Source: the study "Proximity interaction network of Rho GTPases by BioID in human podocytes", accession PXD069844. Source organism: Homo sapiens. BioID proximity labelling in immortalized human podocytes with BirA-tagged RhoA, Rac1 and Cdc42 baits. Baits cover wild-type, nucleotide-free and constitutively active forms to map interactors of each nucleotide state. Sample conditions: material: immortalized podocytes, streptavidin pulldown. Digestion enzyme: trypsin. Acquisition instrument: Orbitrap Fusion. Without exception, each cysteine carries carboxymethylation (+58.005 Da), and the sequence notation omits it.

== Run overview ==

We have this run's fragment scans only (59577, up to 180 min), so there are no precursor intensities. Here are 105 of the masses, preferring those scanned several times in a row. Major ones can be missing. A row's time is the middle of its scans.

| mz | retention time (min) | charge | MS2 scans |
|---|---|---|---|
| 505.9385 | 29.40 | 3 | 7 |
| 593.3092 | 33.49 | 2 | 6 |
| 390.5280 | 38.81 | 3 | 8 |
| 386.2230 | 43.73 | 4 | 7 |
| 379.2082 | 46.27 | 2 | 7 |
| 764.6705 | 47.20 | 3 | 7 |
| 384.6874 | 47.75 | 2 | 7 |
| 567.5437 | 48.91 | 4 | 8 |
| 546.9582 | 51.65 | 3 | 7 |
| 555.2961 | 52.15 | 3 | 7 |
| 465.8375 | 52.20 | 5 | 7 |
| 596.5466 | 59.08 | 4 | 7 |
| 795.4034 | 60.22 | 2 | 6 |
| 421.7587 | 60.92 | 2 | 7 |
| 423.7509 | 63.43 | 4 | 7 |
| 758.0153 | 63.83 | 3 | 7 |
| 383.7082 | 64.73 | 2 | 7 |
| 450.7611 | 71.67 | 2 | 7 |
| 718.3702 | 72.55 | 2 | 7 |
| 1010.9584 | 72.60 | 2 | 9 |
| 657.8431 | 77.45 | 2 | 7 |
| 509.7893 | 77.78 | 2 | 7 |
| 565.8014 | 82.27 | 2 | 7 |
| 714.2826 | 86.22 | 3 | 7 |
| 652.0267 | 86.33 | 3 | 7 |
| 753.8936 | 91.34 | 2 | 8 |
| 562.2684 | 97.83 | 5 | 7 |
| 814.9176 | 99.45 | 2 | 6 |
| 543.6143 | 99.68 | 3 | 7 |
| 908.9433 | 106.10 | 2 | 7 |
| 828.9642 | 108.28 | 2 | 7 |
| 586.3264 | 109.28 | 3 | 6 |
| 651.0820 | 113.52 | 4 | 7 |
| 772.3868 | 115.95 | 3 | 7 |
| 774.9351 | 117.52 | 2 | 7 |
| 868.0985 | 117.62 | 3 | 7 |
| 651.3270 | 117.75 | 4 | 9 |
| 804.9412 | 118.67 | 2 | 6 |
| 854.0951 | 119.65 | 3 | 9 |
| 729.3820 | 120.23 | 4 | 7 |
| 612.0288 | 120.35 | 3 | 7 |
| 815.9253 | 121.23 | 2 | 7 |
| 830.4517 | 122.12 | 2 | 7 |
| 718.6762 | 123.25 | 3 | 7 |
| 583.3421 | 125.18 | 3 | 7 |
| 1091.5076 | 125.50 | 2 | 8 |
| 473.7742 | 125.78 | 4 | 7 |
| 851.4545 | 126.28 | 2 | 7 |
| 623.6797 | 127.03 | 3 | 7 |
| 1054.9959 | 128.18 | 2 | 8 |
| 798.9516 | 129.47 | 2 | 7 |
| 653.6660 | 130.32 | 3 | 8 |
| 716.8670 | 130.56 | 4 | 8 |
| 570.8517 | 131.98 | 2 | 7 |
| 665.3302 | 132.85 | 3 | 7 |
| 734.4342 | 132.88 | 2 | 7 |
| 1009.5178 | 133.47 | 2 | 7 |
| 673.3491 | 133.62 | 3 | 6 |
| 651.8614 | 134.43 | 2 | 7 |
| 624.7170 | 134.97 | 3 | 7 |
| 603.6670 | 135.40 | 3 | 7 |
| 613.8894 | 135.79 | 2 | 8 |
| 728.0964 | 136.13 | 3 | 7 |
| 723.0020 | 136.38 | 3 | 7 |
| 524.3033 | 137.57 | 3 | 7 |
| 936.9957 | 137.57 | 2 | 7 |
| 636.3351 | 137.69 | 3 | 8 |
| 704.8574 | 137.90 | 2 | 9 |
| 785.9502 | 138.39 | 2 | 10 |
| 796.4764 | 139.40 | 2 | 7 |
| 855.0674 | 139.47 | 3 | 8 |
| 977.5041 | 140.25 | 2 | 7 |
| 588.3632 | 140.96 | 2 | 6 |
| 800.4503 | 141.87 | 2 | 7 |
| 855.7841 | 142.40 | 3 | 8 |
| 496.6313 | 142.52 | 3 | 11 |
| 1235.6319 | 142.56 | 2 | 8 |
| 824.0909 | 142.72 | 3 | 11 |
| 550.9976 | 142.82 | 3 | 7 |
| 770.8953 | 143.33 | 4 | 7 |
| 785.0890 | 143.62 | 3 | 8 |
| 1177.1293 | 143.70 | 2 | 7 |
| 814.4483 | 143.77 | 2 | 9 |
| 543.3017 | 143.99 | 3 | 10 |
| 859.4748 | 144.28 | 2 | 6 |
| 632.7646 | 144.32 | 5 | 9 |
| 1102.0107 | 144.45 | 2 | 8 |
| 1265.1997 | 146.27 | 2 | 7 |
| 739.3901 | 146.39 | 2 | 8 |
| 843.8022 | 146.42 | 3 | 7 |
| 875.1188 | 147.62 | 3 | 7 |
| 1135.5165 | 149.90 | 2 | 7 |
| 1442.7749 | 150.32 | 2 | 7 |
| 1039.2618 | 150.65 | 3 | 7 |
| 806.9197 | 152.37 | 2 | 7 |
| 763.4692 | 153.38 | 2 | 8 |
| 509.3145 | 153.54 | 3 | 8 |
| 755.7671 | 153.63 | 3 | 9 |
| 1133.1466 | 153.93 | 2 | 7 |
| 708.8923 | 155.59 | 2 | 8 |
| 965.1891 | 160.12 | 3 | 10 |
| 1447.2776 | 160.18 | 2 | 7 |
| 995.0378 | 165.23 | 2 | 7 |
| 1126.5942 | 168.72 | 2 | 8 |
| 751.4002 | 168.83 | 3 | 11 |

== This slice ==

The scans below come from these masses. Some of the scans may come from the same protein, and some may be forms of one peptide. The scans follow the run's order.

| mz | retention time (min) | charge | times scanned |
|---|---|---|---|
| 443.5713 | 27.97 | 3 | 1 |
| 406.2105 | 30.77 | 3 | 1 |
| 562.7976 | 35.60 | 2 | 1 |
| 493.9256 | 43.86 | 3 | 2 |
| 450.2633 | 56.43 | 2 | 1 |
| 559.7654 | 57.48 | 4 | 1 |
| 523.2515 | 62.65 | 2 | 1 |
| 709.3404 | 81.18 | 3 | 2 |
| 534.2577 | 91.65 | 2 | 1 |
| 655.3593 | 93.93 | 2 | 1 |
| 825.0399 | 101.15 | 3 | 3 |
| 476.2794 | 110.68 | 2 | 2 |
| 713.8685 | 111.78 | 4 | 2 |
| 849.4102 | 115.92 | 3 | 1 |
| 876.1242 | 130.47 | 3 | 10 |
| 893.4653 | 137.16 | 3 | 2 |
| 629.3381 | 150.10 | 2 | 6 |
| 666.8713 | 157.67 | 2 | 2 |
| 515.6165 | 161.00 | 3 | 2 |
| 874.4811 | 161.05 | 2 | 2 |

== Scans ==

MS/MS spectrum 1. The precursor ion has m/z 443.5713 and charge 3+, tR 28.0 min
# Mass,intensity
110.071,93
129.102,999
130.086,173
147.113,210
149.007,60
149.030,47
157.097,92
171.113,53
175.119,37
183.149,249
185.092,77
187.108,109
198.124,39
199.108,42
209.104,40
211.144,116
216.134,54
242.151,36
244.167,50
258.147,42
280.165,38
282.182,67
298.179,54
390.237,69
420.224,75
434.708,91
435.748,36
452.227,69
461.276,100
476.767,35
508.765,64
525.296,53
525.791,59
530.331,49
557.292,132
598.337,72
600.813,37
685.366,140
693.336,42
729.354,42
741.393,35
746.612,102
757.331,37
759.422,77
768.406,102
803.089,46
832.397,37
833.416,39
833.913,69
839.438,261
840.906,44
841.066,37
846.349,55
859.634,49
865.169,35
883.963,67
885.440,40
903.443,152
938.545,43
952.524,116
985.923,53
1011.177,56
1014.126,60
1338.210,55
Interpreted peaks:
147.11	y(1) +K
390.24	y(4) +SGV
461.28	y(5) +A
598.34	y(6) +H
685.37	y(7) +S
832.40	y(8) +M(ox)
903.44	y(9) +A
452.23	y(9)^2
508.77	y(10)^2 +L
557.29	y(11)^2 +P
600.81	y(12)^2 +S
216.13	b(2) +KS
157.10	b(3)^2 +P
129.10	y(1)-H2O
130.09	y(1)-NH3
187.11	y(4)-NH3^2
768.41	y(8)-CH4SO
839.44	y(9)-CH4SO
885.44	y(9)-H2O
420.22	y(9)-CH4SO^2
952.52	y(10)-CH4SO
476.77	y(10)-CH4SO^2
525.30	y(11)-CH4SO^2
198.12	b(2)-H2O
199.11	b(2)-NH3
280.17	internal-SPL-H2O
282.18	internal-PLA
298.18	internal-SPL
110.07	imm(H)
Match: KSPLAM(ox)SHASGVK
Confidence: 0.99
From: Lysine-rich nucleolar protein 1 (KNOP1, Q1ED39)

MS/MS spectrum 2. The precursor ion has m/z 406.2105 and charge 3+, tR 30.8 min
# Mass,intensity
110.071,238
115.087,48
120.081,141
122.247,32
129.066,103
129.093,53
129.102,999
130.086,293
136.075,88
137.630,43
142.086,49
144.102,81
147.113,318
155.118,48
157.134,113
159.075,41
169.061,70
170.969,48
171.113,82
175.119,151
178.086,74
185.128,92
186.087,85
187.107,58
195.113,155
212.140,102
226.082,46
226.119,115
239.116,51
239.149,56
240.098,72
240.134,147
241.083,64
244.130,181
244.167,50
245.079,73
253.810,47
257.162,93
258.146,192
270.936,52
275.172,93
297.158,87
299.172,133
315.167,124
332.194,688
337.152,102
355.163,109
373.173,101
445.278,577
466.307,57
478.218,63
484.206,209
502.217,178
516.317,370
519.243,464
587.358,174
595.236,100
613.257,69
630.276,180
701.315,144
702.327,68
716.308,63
Interpreted peaks:
147.11	y(1) +K
275.17	y(2) +Q
332.19	y(3) +G
445.28	y(4) +L
516.32	y(5) +A
587.36	y(6) +A
244.13	b(2) +KD
373.17	b(3) +E
502.22	b(4) +E
630.28	b(5) +Q
701.32	b(6) +A
129.10	y(1)-H2O
130.09	y(1)-NH3
257.16	y(2)-H2O
258.15	y(2)-NH3
315.17	y(3)-NH3
226.12	b(2)-H2O
355.16	b(3)-H2O
178.09	b(3)-H2O^2
484.21	b(4)-H2O
613.26	b(5)-NH3
157.13	internal-AL-CO
171.11	internal-LG
185.13	internal-AL
186.09	internal-GQ
245.08	internal-DE
299.17	internal-LGQ
Match: KDEEQAALGQK
Confidence: 0.99
From: Lysine-rich nucleolar protein 1 (KNOP1, Q1ED39)

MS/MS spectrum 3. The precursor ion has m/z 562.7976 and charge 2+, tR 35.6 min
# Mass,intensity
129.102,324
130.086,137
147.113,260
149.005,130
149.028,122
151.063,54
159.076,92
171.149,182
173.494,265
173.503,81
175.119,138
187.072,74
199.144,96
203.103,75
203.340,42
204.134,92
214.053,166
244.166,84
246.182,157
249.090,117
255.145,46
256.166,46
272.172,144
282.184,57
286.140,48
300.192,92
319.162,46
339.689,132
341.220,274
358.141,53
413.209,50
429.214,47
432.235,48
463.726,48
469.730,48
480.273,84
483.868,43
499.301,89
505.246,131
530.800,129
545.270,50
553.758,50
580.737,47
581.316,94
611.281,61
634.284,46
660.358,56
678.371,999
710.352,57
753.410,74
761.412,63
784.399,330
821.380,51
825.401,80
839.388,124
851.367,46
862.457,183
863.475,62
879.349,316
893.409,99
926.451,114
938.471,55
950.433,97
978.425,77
Interpreted peaks:
175.12	y(1) +R
272.17	y(2) +P
480.27	y(4) +AH
581.32	y(5) +T
678.37	y(6) +P
339.69	y(6)^2
825.40	y(7) +M(ox)
413.21	y(7)^2
926.45	y(8) +T
463.73	y(8)^2
199.14	b(2) +VV
300.19	b(3) +T
255.15	y(2)-NH3
660.36	y(6)-H2O
862.46	y(8)-CH4SO
282.18	b(3)-H2O
429.21	b(4)-H2O
171.15	a(2)
530.80	precursor-CH4SO^2
Match: VVTM(ox)PTAHPR
Confidence: 0.99
From: Treacle protein (TCOF1, Q13428)

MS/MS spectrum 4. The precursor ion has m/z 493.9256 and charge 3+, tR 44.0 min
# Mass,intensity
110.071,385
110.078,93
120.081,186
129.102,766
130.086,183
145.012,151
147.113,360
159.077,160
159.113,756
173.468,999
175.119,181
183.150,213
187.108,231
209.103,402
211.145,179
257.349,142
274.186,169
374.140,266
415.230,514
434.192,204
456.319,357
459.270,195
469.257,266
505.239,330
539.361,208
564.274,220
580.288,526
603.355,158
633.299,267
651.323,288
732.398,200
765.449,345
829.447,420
Interpreted peaks:
147.11	y(1) +K
456.32	y(4) +PLV
603.36	y(5) +M(ox)
732.40	y(6) +E
829.45	y(7) +P
415.23	y(7)^2
187.11	b(2) +SV
580.29	b(6)
651.32	b(7) +A
129.10	y(1)-H2O
130.09	y(1)-NH3
539.36	y(5)-CH4SO
765.45	y(7)-CH4SO
159.11	a(2)
183.15	internal-PL-CO
209.10	internal-AH
211.15	internal-PL
374.14	internal-PEM(ox)
110.07	imm(H)
Match: SVAHGQAPEM(ox)PLVK
Confidence: 0.99
From: Lysine-rich nucleolar protein 1 (KNOP1, Q1ED39)

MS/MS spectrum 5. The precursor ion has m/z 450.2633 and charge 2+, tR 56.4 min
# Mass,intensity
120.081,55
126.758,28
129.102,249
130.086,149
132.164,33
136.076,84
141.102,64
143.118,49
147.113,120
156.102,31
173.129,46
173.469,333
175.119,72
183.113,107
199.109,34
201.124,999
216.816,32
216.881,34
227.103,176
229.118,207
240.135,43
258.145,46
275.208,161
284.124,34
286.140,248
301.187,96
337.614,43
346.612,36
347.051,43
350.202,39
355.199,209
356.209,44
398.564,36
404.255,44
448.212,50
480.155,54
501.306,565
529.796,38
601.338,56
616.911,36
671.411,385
Interpreted peaks:
147.11	y(1) +K
275.21	y(2) +K
404.26	y(3) +E
501.31	y(4) +P
671.41	y(6) +GL
229.12	b(2) +DL
286.14	b(3) +G
129.10	y(1)-H2O
130.09	y(1)-NH3
201.12	a(2)
258.15	a(3)
199.11	internal-PE-CO
227.10	internal-PE
355.20	internal-PEK
Match: DLGLPEKK
Confidence: 0.99
From: Lysine-rich nucleolar protein 1 (KNOP1, Q1ED39)

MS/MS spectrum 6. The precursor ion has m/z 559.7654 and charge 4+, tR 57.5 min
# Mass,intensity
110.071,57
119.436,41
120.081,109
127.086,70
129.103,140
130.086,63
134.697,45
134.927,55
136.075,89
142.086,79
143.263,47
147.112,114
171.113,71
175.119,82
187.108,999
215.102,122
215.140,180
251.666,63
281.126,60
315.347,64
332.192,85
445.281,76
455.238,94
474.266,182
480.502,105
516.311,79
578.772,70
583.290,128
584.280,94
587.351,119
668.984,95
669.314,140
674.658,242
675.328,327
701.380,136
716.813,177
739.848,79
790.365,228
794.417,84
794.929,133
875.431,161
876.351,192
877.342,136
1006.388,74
Against scan 2, the neutral mass is about 1019.42 Da heavier. Shared peaks include that scan's y(1), y(3), y(4), y(5) and y(6).
Interpreted peaks:
147.11	y(1) +K
332.19	y(3) +GQ
445.28	y(4) +L
516.31	y(5) +A
587.35	y(6) +A
701.38	y(13)^2
794.42	y(15)^2 +SV
674.66	y(19)^3
215.10	b(2) +DV
129.10	y(1)-H2O
130.09	y(1)-NH3
187.11	a(2)
Match: DVGDTCSVGKKDEEQAALGQK
Confidence: 0.90
From: Lysine-rich nucleolar protein 1 (KNOP1, Q1ED39)

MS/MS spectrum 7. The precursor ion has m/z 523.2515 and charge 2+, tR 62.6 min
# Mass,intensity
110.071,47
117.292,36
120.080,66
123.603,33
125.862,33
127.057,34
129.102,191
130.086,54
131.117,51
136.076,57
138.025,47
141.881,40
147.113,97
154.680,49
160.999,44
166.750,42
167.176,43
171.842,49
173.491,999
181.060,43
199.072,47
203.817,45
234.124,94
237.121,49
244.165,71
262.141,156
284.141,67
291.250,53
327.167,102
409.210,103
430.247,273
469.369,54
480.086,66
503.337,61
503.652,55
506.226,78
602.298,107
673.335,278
Interpreted peaks:
147.11	y(1) +K
430.25	y(3) +PW
602.30	y(5) +GD
673.34	y(6) +A
129.10	y(1)-H2O
130.09	y(1)-NH3
199.07	b(2)-H2O
Match: ESGVAGDPWK
Confidence: 0.90
From: Lysine-rich nucleolar protein 1 (KNOP1, Q1ED39)

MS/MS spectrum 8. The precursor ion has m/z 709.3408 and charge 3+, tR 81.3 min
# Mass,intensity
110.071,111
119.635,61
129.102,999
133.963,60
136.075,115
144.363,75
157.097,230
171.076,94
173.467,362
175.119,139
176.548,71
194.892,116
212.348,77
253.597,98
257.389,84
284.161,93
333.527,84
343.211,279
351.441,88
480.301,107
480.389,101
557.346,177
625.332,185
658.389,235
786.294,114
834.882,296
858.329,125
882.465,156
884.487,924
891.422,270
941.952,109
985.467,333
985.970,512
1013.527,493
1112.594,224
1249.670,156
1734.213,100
Interpreted peaks:
175.12	y(1) +R
343.21	y(3) +PA
557.35	y(5) +TL
658.39	y(6) +T
884.49	y(8) +PE
1013.53	y(9) +E
1112.59	y(10) +V
1249.67	y(11) +H
625.33	y(11)^2
834.88	y(14)^2 +CEE
891.42	y(15)^2 +L
941.95	y(16)^2 +T
985.47	y(17)^2 +S
157.10	b(2) +GV
129.10	a(2)
110.07	imm(H)
985.97	y(17)^2 13C
Match: GVSTLCEEHVEPETTLPAR
Confidence: 0.99
From: Lysine-rich nucleolar protein 1 (KNOP1, Q1ED39)

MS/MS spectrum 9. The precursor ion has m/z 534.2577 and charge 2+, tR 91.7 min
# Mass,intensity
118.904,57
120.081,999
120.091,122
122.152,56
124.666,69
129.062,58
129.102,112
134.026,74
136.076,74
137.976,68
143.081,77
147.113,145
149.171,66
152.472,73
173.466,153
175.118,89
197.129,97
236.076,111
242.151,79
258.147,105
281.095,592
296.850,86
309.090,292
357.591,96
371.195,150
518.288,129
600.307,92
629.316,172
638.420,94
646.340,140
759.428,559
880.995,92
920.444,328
Interpreted peaks:
147.11	y(1) +K
518.29	y(4) +EIE
646.34	y(5) +Q
759.43	y(6) +I
920.44	y(7) +C
309.09	b(2) +FC
129.10	y(1)-H2O
258.15	y(2)-H2O
629.32	y(5)-NH3
281.10	a(2)
242.15	internal-IQ
371.20	internal-IQE
120.08	imm(F)
Match: FCIQEIEK
Confidence: 0.99
From: RRP12-like protein (RRP12, Q5JTH9)

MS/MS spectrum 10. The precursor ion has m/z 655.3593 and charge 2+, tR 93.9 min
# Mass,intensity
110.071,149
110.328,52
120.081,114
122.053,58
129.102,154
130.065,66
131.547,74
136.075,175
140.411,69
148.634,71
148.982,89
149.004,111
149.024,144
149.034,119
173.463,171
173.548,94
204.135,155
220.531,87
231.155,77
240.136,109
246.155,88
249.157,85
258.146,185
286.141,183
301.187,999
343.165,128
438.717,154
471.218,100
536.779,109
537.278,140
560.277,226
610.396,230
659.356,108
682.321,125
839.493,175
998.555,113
Interpreted peaks:
204.14	y(2) +GK
301.19	y(3) +P
610.40	y(6) +PVL
839.49	y(9) +GTA
286.14	b(3) +(fo)-GSL
343.17	b(4) +G
471.22	b(5) +Q
129.10	y(1)-H2O
682.32	b(8)-H2O
258.15	a(3)
Match: (fo)-GSLGQGTAPVLPGK
Confidence: 0.25
From: Treacle protein (TCOF1, Q13428), if the peptide is right

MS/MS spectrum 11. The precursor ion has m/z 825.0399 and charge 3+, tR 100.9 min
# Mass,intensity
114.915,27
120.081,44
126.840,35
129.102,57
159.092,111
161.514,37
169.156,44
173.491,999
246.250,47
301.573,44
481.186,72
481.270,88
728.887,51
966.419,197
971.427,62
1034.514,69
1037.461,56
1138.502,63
Interpreted peaks:
966.42	y(8)
1037.46	y(9) +A
1138.50	y(10) +T
1034.51	b(9)
129.10	y(1)-H2O
120.08	imm(F)
159.09	imm(W)
Match: KWTGTQFGQWDTAGFENEDQK
Confidence: 0.60
From: Lysine-rich nucleolar protein 1 (KNOP1, Q1ED39), if the peptide is right

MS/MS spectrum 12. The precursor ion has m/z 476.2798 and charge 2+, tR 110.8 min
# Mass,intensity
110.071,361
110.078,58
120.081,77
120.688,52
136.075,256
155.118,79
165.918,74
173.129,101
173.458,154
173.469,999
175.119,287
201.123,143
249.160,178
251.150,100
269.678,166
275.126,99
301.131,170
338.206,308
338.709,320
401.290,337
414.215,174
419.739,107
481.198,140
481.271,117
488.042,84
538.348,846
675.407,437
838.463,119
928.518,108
Interpreted peaks:
175.12	y(1) +R
401.29	y(3) +LL
538.35	y(4) +H
269.68	y(4)^2
675.41	y(5) +H
338.21	y(5)^2
838.46	y(6) +Y
419.74	y(6)^2
414.22	b(3) +IYH
249.16	a(2)
251.15	internal-HL
275.13	internal-HH
301.13	internal-YH
110.07	imm(H)
136.08	imm(Y)
Match: IYHHLLR
Confidence: 0.98
From: Treacle protein (TCOF1, Q13428)

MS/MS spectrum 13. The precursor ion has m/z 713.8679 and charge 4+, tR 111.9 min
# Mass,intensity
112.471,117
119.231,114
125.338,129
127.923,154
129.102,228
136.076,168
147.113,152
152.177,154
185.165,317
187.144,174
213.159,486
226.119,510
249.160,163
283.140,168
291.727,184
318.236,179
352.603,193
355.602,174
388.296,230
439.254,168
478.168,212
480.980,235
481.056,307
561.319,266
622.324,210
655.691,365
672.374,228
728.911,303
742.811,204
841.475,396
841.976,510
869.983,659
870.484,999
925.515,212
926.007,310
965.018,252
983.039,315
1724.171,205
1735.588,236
Interpreted peaks:
147.11	y(1) +K
388.30	y(3) +LK
672.37	y(11)^2
728.91	y(12)^2 +L
841.48	y(15)^2 +PGA
561.32	y(15)^3
869.98	y(16)^2 +G
213.16	b(2) +VL
129.10	y(1)-H2O
925.52	y(17)-NH3^2
185.17	a(2)
226.12	internal-PGA
283.14	internal-PQG
841.98	y(15)^2 13C
870.48	y(16)^2 13C
Match: VLEEVCASPQGPGALFVQSHLEDLKK
Confidence: 0.90
From: RRP12-like protein (RRP12, Q5JTH9)

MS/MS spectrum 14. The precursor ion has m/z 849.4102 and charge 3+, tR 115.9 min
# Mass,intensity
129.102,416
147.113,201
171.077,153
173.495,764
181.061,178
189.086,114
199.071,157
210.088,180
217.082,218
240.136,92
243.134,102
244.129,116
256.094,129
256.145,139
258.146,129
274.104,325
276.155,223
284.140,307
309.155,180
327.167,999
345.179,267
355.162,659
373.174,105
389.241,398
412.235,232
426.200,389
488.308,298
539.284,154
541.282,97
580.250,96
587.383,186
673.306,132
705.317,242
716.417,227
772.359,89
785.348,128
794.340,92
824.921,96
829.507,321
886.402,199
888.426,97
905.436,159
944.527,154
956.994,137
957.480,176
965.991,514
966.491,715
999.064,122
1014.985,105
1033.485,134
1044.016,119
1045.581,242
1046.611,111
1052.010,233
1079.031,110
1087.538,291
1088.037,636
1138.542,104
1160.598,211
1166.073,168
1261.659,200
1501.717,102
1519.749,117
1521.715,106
Interpreted peaks:
147.11	y(1) +K
276.16	y(2) +E
389.24	y(3) +L
488.31	y(4) +V
587.38	y(5) +V
716.42	y(6) +E
829.51	y(7) +L
944.53	y(8) +D
1045.58	y(9) +T
1160.60	y(10) +D
1261.66	y(11) +T
1519.75	y(13) +EE
965.99	y(16)^2 +PWK
1052.01	y(18)^2 +GD
1087.54	y(19)^2 +A
217.08	b(2) +ES
274.10	b(3) +G
373.17	b(4) +V
129.10	y(1)-H2O
258.15	y(2)-H2O
1501.72	y(13)-H2O
956.99	y(16)-H2O^2
957.48	y(16)-NH3^2
1014.99	y(17)-NH3^2
1079.03	y(19)-NH3^2
199.07	b(2)-H2O
256.09	b(3)-H2O
355.16	b(4)-H2O
426.20	b(5)-H2O
189.09	a(2)
345.18	a(4)
243.13	internal-LE
244.13	internal-SGV
256.15	internal-PW-CO
284.14	internal-PW
412.24	internal-PWK
541.28	internal-PWKE
966.49	y(16)^2 13C
1088.04	y(19)^2 13C
Match: ESGVAGDPWKEETDTDLEVVLEK
Confidence: 0.99
From: Lysine-rich nucleolar protein 1 (KNOP1, Q1ED39)

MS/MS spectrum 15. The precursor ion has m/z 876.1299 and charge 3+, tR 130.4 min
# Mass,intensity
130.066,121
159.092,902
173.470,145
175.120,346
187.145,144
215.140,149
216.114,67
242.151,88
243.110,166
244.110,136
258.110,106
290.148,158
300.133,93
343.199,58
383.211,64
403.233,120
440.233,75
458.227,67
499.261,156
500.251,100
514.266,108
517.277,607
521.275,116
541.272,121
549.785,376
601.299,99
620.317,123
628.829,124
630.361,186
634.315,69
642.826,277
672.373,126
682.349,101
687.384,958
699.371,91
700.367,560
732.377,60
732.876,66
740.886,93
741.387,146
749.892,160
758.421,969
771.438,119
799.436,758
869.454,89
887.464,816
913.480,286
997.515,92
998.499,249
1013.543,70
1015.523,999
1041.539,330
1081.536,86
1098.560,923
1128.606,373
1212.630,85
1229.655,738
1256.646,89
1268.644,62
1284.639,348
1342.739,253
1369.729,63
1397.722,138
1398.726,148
Interpreted peaks:
175.12	y(1) +R
290.15	y(2) +D
403.23	y(3) +L
517.28	y(4) +N
630.36	y(5) +I
687.38	y(6) +G
758.42	y(7) +A
887.46	y(8) +E
1015.52	y(9) +Q
1128.61	y(10) +L
1229.66	y(11) +T
1342.74	y(12) +I
1013.54	y(18)^2
514.27	b(4)
601.30	b(5) +S
700.37	b(6) +V
799.44	b(7) +V
913.48	b(8) +N
1041.54	b(9) +Q
521.28	b(9)^2
1098.56	b(10) +G
549.79	b(10)^2
1284.64	b(11) +W
642.83	b(11)^2
1397.72	b(12) +I
699.37	b(12)^2
749.89	b(13)^2 +T
499.26	y(4)-H2O
500.25	y(4)-NH3
741.39	y(7)-NH3
869.45	y(8)-H2O
997.52	y(9)-H2O
998.50	y(9)-NH3
1212.63	y(11)-NH3
682.35	b(6)-H2O
1081.54	b(10)-NH3
541.27	b(10)-NH3^2
634.32	b(11)-NH3^2
740.89	b(13)-H2O^2
672.37	a(6)
771.44	a(7)
1256.65	a(11)
1369.73	a(12)
187.15	internal-IT-CO
215.14	internal-IT
216.11	internal-GW-CO
242.15	internal-LQ
243.11	internal-NQ
244.11	internal-GW
258.11	internal-QE
300.13	internal-NQG
343.20	internal-TLQ
159.09	imm(W)
1398.73	b(12) 13C
Match: RVEESVVNQGWITLQEAGINLDR
Confidence: 0.90
From: Bifunctional ligase/repressor BirA (birA, P06709, Escherichia coli), a common contaminant

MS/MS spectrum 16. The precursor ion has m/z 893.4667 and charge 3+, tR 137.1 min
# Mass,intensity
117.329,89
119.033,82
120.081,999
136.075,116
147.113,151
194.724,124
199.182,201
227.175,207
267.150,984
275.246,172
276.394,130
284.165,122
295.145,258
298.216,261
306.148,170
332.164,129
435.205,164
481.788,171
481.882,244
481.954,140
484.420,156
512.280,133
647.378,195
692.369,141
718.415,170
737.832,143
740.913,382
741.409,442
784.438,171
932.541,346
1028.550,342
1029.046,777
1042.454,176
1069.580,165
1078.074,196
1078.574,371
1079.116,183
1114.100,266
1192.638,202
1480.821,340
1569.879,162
Interpreted peaks:
147.11	y(1) +K
647.38	y(6)
718.42	y(7) +A
932.54	y(9) +LT
1480.82	y(14)
740.91	y(14)^2
784.44	y(15)^2 +S
1028.55	y(19)^2
1078.07	y(20)^2 +V
1192.64	y(23)^2 +GTA
295.15	b(2) +FF
1069.58	y(20)-NH3^2
435.21	b(4)-H2O
267.15	a(2)
199.18	internal-LL-CO
227.18	internal-LL
306.15	internal-FGT
120.08	imm(F)
741.41	y(14)^2 13C
1029.05	y(19)^2 13C
1078.57	y(20)^2 13C
Match: FFGTAVTCLLSPHSQVLTAATQSLK
Confidence: 0.90
From: RRP12-like protein (RRP12, Q5JTH9)

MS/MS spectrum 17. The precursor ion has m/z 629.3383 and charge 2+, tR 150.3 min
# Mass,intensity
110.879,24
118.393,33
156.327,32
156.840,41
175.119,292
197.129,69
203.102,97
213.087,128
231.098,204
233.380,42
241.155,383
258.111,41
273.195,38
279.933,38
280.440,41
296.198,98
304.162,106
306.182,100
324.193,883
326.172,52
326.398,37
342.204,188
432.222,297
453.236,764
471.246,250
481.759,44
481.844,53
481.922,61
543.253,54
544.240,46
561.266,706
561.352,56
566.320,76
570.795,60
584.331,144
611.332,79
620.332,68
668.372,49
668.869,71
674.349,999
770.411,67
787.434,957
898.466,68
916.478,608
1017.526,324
Interpreted peaks:
175.12	y(1) +R
304.16	y(2) +E
432.22	y(3) +Q
561.27	y(4) +E
674.35	y(5) +L
787.43	y(6) +L
916.48	y(7) +E
1017.53	y(8) +T
241.16	b(2) +(fo)-VL
342.20	b(3) +T
471.25	b(4) +E
584.33	b(5) +L
543.25	y(4)-H2O
544.24	y(4)-NH3
770.41	y(6)-NH3
898.47	y(7)-H2O
324.19	b(3)-H2O
453.24	b(4)-H2O
566.32	b(5)-H2O
620.33	precursor-H2O^2
203.10	internal-TE-CO
213.09	internal-TE-H2O
231.10	internal-TE
258.11	internal-EQ
Match: (fo)-VLTELLEQER
Confidence: 0.90
From: Treacle protein (TCOF1, Q13428)

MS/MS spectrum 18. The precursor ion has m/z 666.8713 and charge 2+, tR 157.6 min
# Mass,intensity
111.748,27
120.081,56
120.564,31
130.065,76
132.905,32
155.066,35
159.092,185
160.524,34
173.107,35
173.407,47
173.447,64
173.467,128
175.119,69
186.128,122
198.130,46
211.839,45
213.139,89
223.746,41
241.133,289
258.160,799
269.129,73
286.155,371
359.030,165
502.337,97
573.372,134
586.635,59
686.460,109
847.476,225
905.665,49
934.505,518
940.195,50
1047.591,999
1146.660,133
Interpreted peaks:
175.12	y(1) +R
502.34	y(4) +TLL
573.37	y(5) +A
686.46	y(6) +L
847.48	y(7) +C
934.51	y(8) +S
1047.59	y(9) +L
1146.66	y(10) +V
286.16	b(2) +WV
258.16	a(2)
159.09	imm(W)
Match: WVLSCLATLLR
Confidence: 0.99
From: RRP12-like protein (RRP12, Q5JTH9)

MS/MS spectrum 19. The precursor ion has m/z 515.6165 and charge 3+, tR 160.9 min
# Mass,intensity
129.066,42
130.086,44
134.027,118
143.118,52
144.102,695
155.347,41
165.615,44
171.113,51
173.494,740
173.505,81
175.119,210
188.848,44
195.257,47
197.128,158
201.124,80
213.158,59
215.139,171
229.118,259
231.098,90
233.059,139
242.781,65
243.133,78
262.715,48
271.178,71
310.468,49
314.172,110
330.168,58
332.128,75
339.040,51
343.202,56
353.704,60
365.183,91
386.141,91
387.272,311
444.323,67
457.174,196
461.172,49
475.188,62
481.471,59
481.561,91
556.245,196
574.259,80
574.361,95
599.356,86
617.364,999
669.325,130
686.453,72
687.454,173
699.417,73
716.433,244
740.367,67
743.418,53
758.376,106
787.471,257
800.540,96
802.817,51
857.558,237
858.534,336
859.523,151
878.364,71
Interpreted peaks:
175.12	y(1) +R
387.27	y(3) +VI
617.36	y(5) +TE
716.43	y(6) +V
787.47	y(7) +A
243.13	b(2) +EI
475.19	b(4) +CA
574.26	b(5) +V
758.38	b(7) +LA
271.18	y(2)-NH3
599.36	y(5)-H2O
386.14	b(3)-H2O
457.17	b(4)-H2O
556.25	b(5)-H2O
669.33	b(6)-H2O
740.37	b(7)-H2O
215.14	a(2)
143.12	internal-AV-CO
171.11	internal-AV
201.12	internal-VT
213.16	internal-VL
229.12	internal-EV
231.10	internal-TE
233.06	internal-CA
330.17	internal-VTE
332.13	internal-CAV
Match: EICAVLAAVTEVIR
Confidence: 0.99
From: RRP12-like protein (RRP12, Q5JTH9)

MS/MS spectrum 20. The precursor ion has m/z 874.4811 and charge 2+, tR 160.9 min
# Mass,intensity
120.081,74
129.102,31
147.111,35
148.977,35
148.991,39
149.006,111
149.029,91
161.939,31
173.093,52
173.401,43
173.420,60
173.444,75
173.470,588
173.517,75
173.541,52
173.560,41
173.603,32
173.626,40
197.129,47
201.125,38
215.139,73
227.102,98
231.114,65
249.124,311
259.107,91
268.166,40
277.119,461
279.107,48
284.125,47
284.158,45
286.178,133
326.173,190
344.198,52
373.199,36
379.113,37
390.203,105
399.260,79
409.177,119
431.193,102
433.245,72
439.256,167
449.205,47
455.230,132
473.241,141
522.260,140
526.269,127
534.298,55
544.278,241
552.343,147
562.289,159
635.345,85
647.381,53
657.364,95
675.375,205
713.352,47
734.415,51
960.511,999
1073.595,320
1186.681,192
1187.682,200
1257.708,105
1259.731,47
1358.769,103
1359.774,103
Interpreted peaks:
147.11	y(1) +K
409.18	y(3) +CT
522.26	y(4) +L
635.35	y(5) +I
734.42	y(6) +V
960.51	y(8) +PE
1073.60	y(9) +I
1186.68	y(10) +L
1257.71	y(11) +A
1358.77	y(12) +T
277.12	b(2) +EF
390.20	b(3) +I
562.29	b(5) +TA
675.38	b(6) +L
129.10	y(1)-H2O
259.11	b(2)-H2O
473.24	b(4)-H2O
544.28	b(5)-H2O
657.36	b(6)-H2O
249.12	a(2)
647.38	a(6)
173.09	internal-TA
197.13	internal-IT-H2O
215.14	internal-IT
227.10	internal-PE
268.17	internal-ITA-H2O
286.18	internal-ITA
326.17	internal-PEV
399.26	internal-ITAL
433.25	internal-FITA
439.26	internal-IPEV
552.34	internal-PEVIL
713.35	internal-PEVILC
120.08	imm(F)
1187.68	y(10) 13C
1359.77	y(12) 13C
Match: EFITALIPEVILCTK
Confidence: 0.99
From: RRP12-like protein (RRP12, Q5JTH9)

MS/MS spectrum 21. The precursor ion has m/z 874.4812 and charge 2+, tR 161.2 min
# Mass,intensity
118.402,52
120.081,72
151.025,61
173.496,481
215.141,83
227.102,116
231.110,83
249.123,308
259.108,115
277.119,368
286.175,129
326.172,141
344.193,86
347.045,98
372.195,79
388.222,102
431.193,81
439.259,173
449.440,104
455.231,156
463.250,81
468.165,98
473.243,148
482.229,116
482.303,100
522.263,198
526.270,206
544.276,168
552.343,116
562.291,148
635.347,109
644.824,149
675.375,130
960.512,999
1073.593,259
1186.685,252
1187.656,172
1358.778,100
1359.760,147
Same precursor as scan 20 and at about the same time. The peaks in common include that scan's b(5), b(6), y(4), y(5), y(8), y(9), y(10) and y(12).
Interpreted peaks:
522.26	y(4)
635.35	y(5) +I
960.51	y(8) +PEV
1073.59	y(9) +I
1186.69	y(10) +L
1358.78	y(12) +TA
277.12	b(2) +EF
562.29	b(5) +ITA
675.38	b(6) +L
259.11	b(2)-H2O
372.20	b(3)-H2O
473.24	b(4)-H2O
544.28	b(5)-H2O
249.12	a(2)
215.14	internal-IT
227.10	internal-PE
326.17	internal-PEV
439.26	internal-IPEV
552.34	internal-PEVIL
120.08	imm(F)
Match: EFITALIPEVILCTK
Confidence: 0.99
From: RRP12-like protein (RRP12, Q5JTH9)

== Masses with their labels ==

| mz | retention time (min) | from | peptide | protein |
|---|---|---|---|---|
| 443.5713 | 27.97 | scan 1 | KSPLAM(ox)SHASGVK | KNOP1 |
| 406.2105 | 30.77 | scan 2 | KDEEQAALGQK | KNOP1 |
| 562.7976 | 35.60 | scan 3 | VVTM(ox)PTAHPR | TCOF1 |
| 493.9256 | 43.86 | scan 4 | SVAHGQAPEM(ox)PLVK | KNOP1 |
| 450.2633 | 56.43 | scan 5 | DLGLPEKK | KNOP1 |
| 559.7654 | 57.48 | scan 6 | DVGDTCSVGKKDEEQAALGQK | KNOP1 |
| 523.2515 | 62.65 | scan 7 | ESGVAGDPWK | KNOP1 |
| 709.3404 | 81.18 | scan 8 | GVSTLCEEHVEPETTLPAR | KNOP1 |
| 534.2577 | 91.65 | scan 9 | FCIQEIEK | RRP12 |
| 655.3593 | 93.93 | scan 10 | (fo)-GSLGQGTAPVLPGK (only a guess) | TCOF1, if the peptide is right |
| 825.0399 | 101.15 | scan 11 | KWTGTQFGQWDTAGFENEDQK (uncertain) | KNOP1, if the peptide is right |
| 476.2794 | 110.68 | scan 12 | IYHHLLR | TCOF1 |
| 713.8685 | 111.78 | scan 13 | VLEEVCASPQGPGALFVQSHLEDLKK | RRP12 |
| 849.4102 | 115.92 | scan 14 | ESGVAGDPWKEETDTDLEVVLEK | KNOP1 |
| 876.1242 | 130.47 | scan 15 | RVEESVVNQGWITLQEAGINLDR | birA of Escherichia coli, a contaminant |
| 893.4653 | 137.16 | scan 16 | FFGTAVTCLLSPHSQVLTAATQSLK | RRP12 |
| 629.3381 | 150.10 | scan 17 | (fo)-VLTELLEQER | TCOF1 |
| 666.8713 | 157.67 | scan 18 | WVLSCLATLLR | RRP12 |
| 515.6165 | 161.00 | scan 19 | EICAVLAAVTEVIR | RRP12 |
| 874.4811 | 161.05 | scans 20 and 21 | EFITALIPEVILCTK | RRP12 |

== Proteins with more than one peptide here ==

- Scans 1, 2, 4, 5, 6, 7, 8 and 14: 8 peptides of Lysine-rich nucleolar protein 1 (KNOP1, Q1ED39). These scans cover residues 9-16, 52-65, 73-91, 118-130, 179-199 and 296-318 of its 458 residues. Scan 11 may belong here too.
- Scans 3, 12 and 17: 3 peptides of Treacle protein (TCOF1, Q13428). These scans cover residues 14-20, 1021-1030 and 1318-1327 of its 1488 residues. Scan 10 may belong here too.
- Scans 9, 13, 16, 18, 19, 20 and 21: 6 peptides of RRP12-like protein (RRP12, Q5JTH9). These scans cover residues 123-136, 212-222, 287-294, 416-440, 794-819 and 853-867 of its 1297 residues.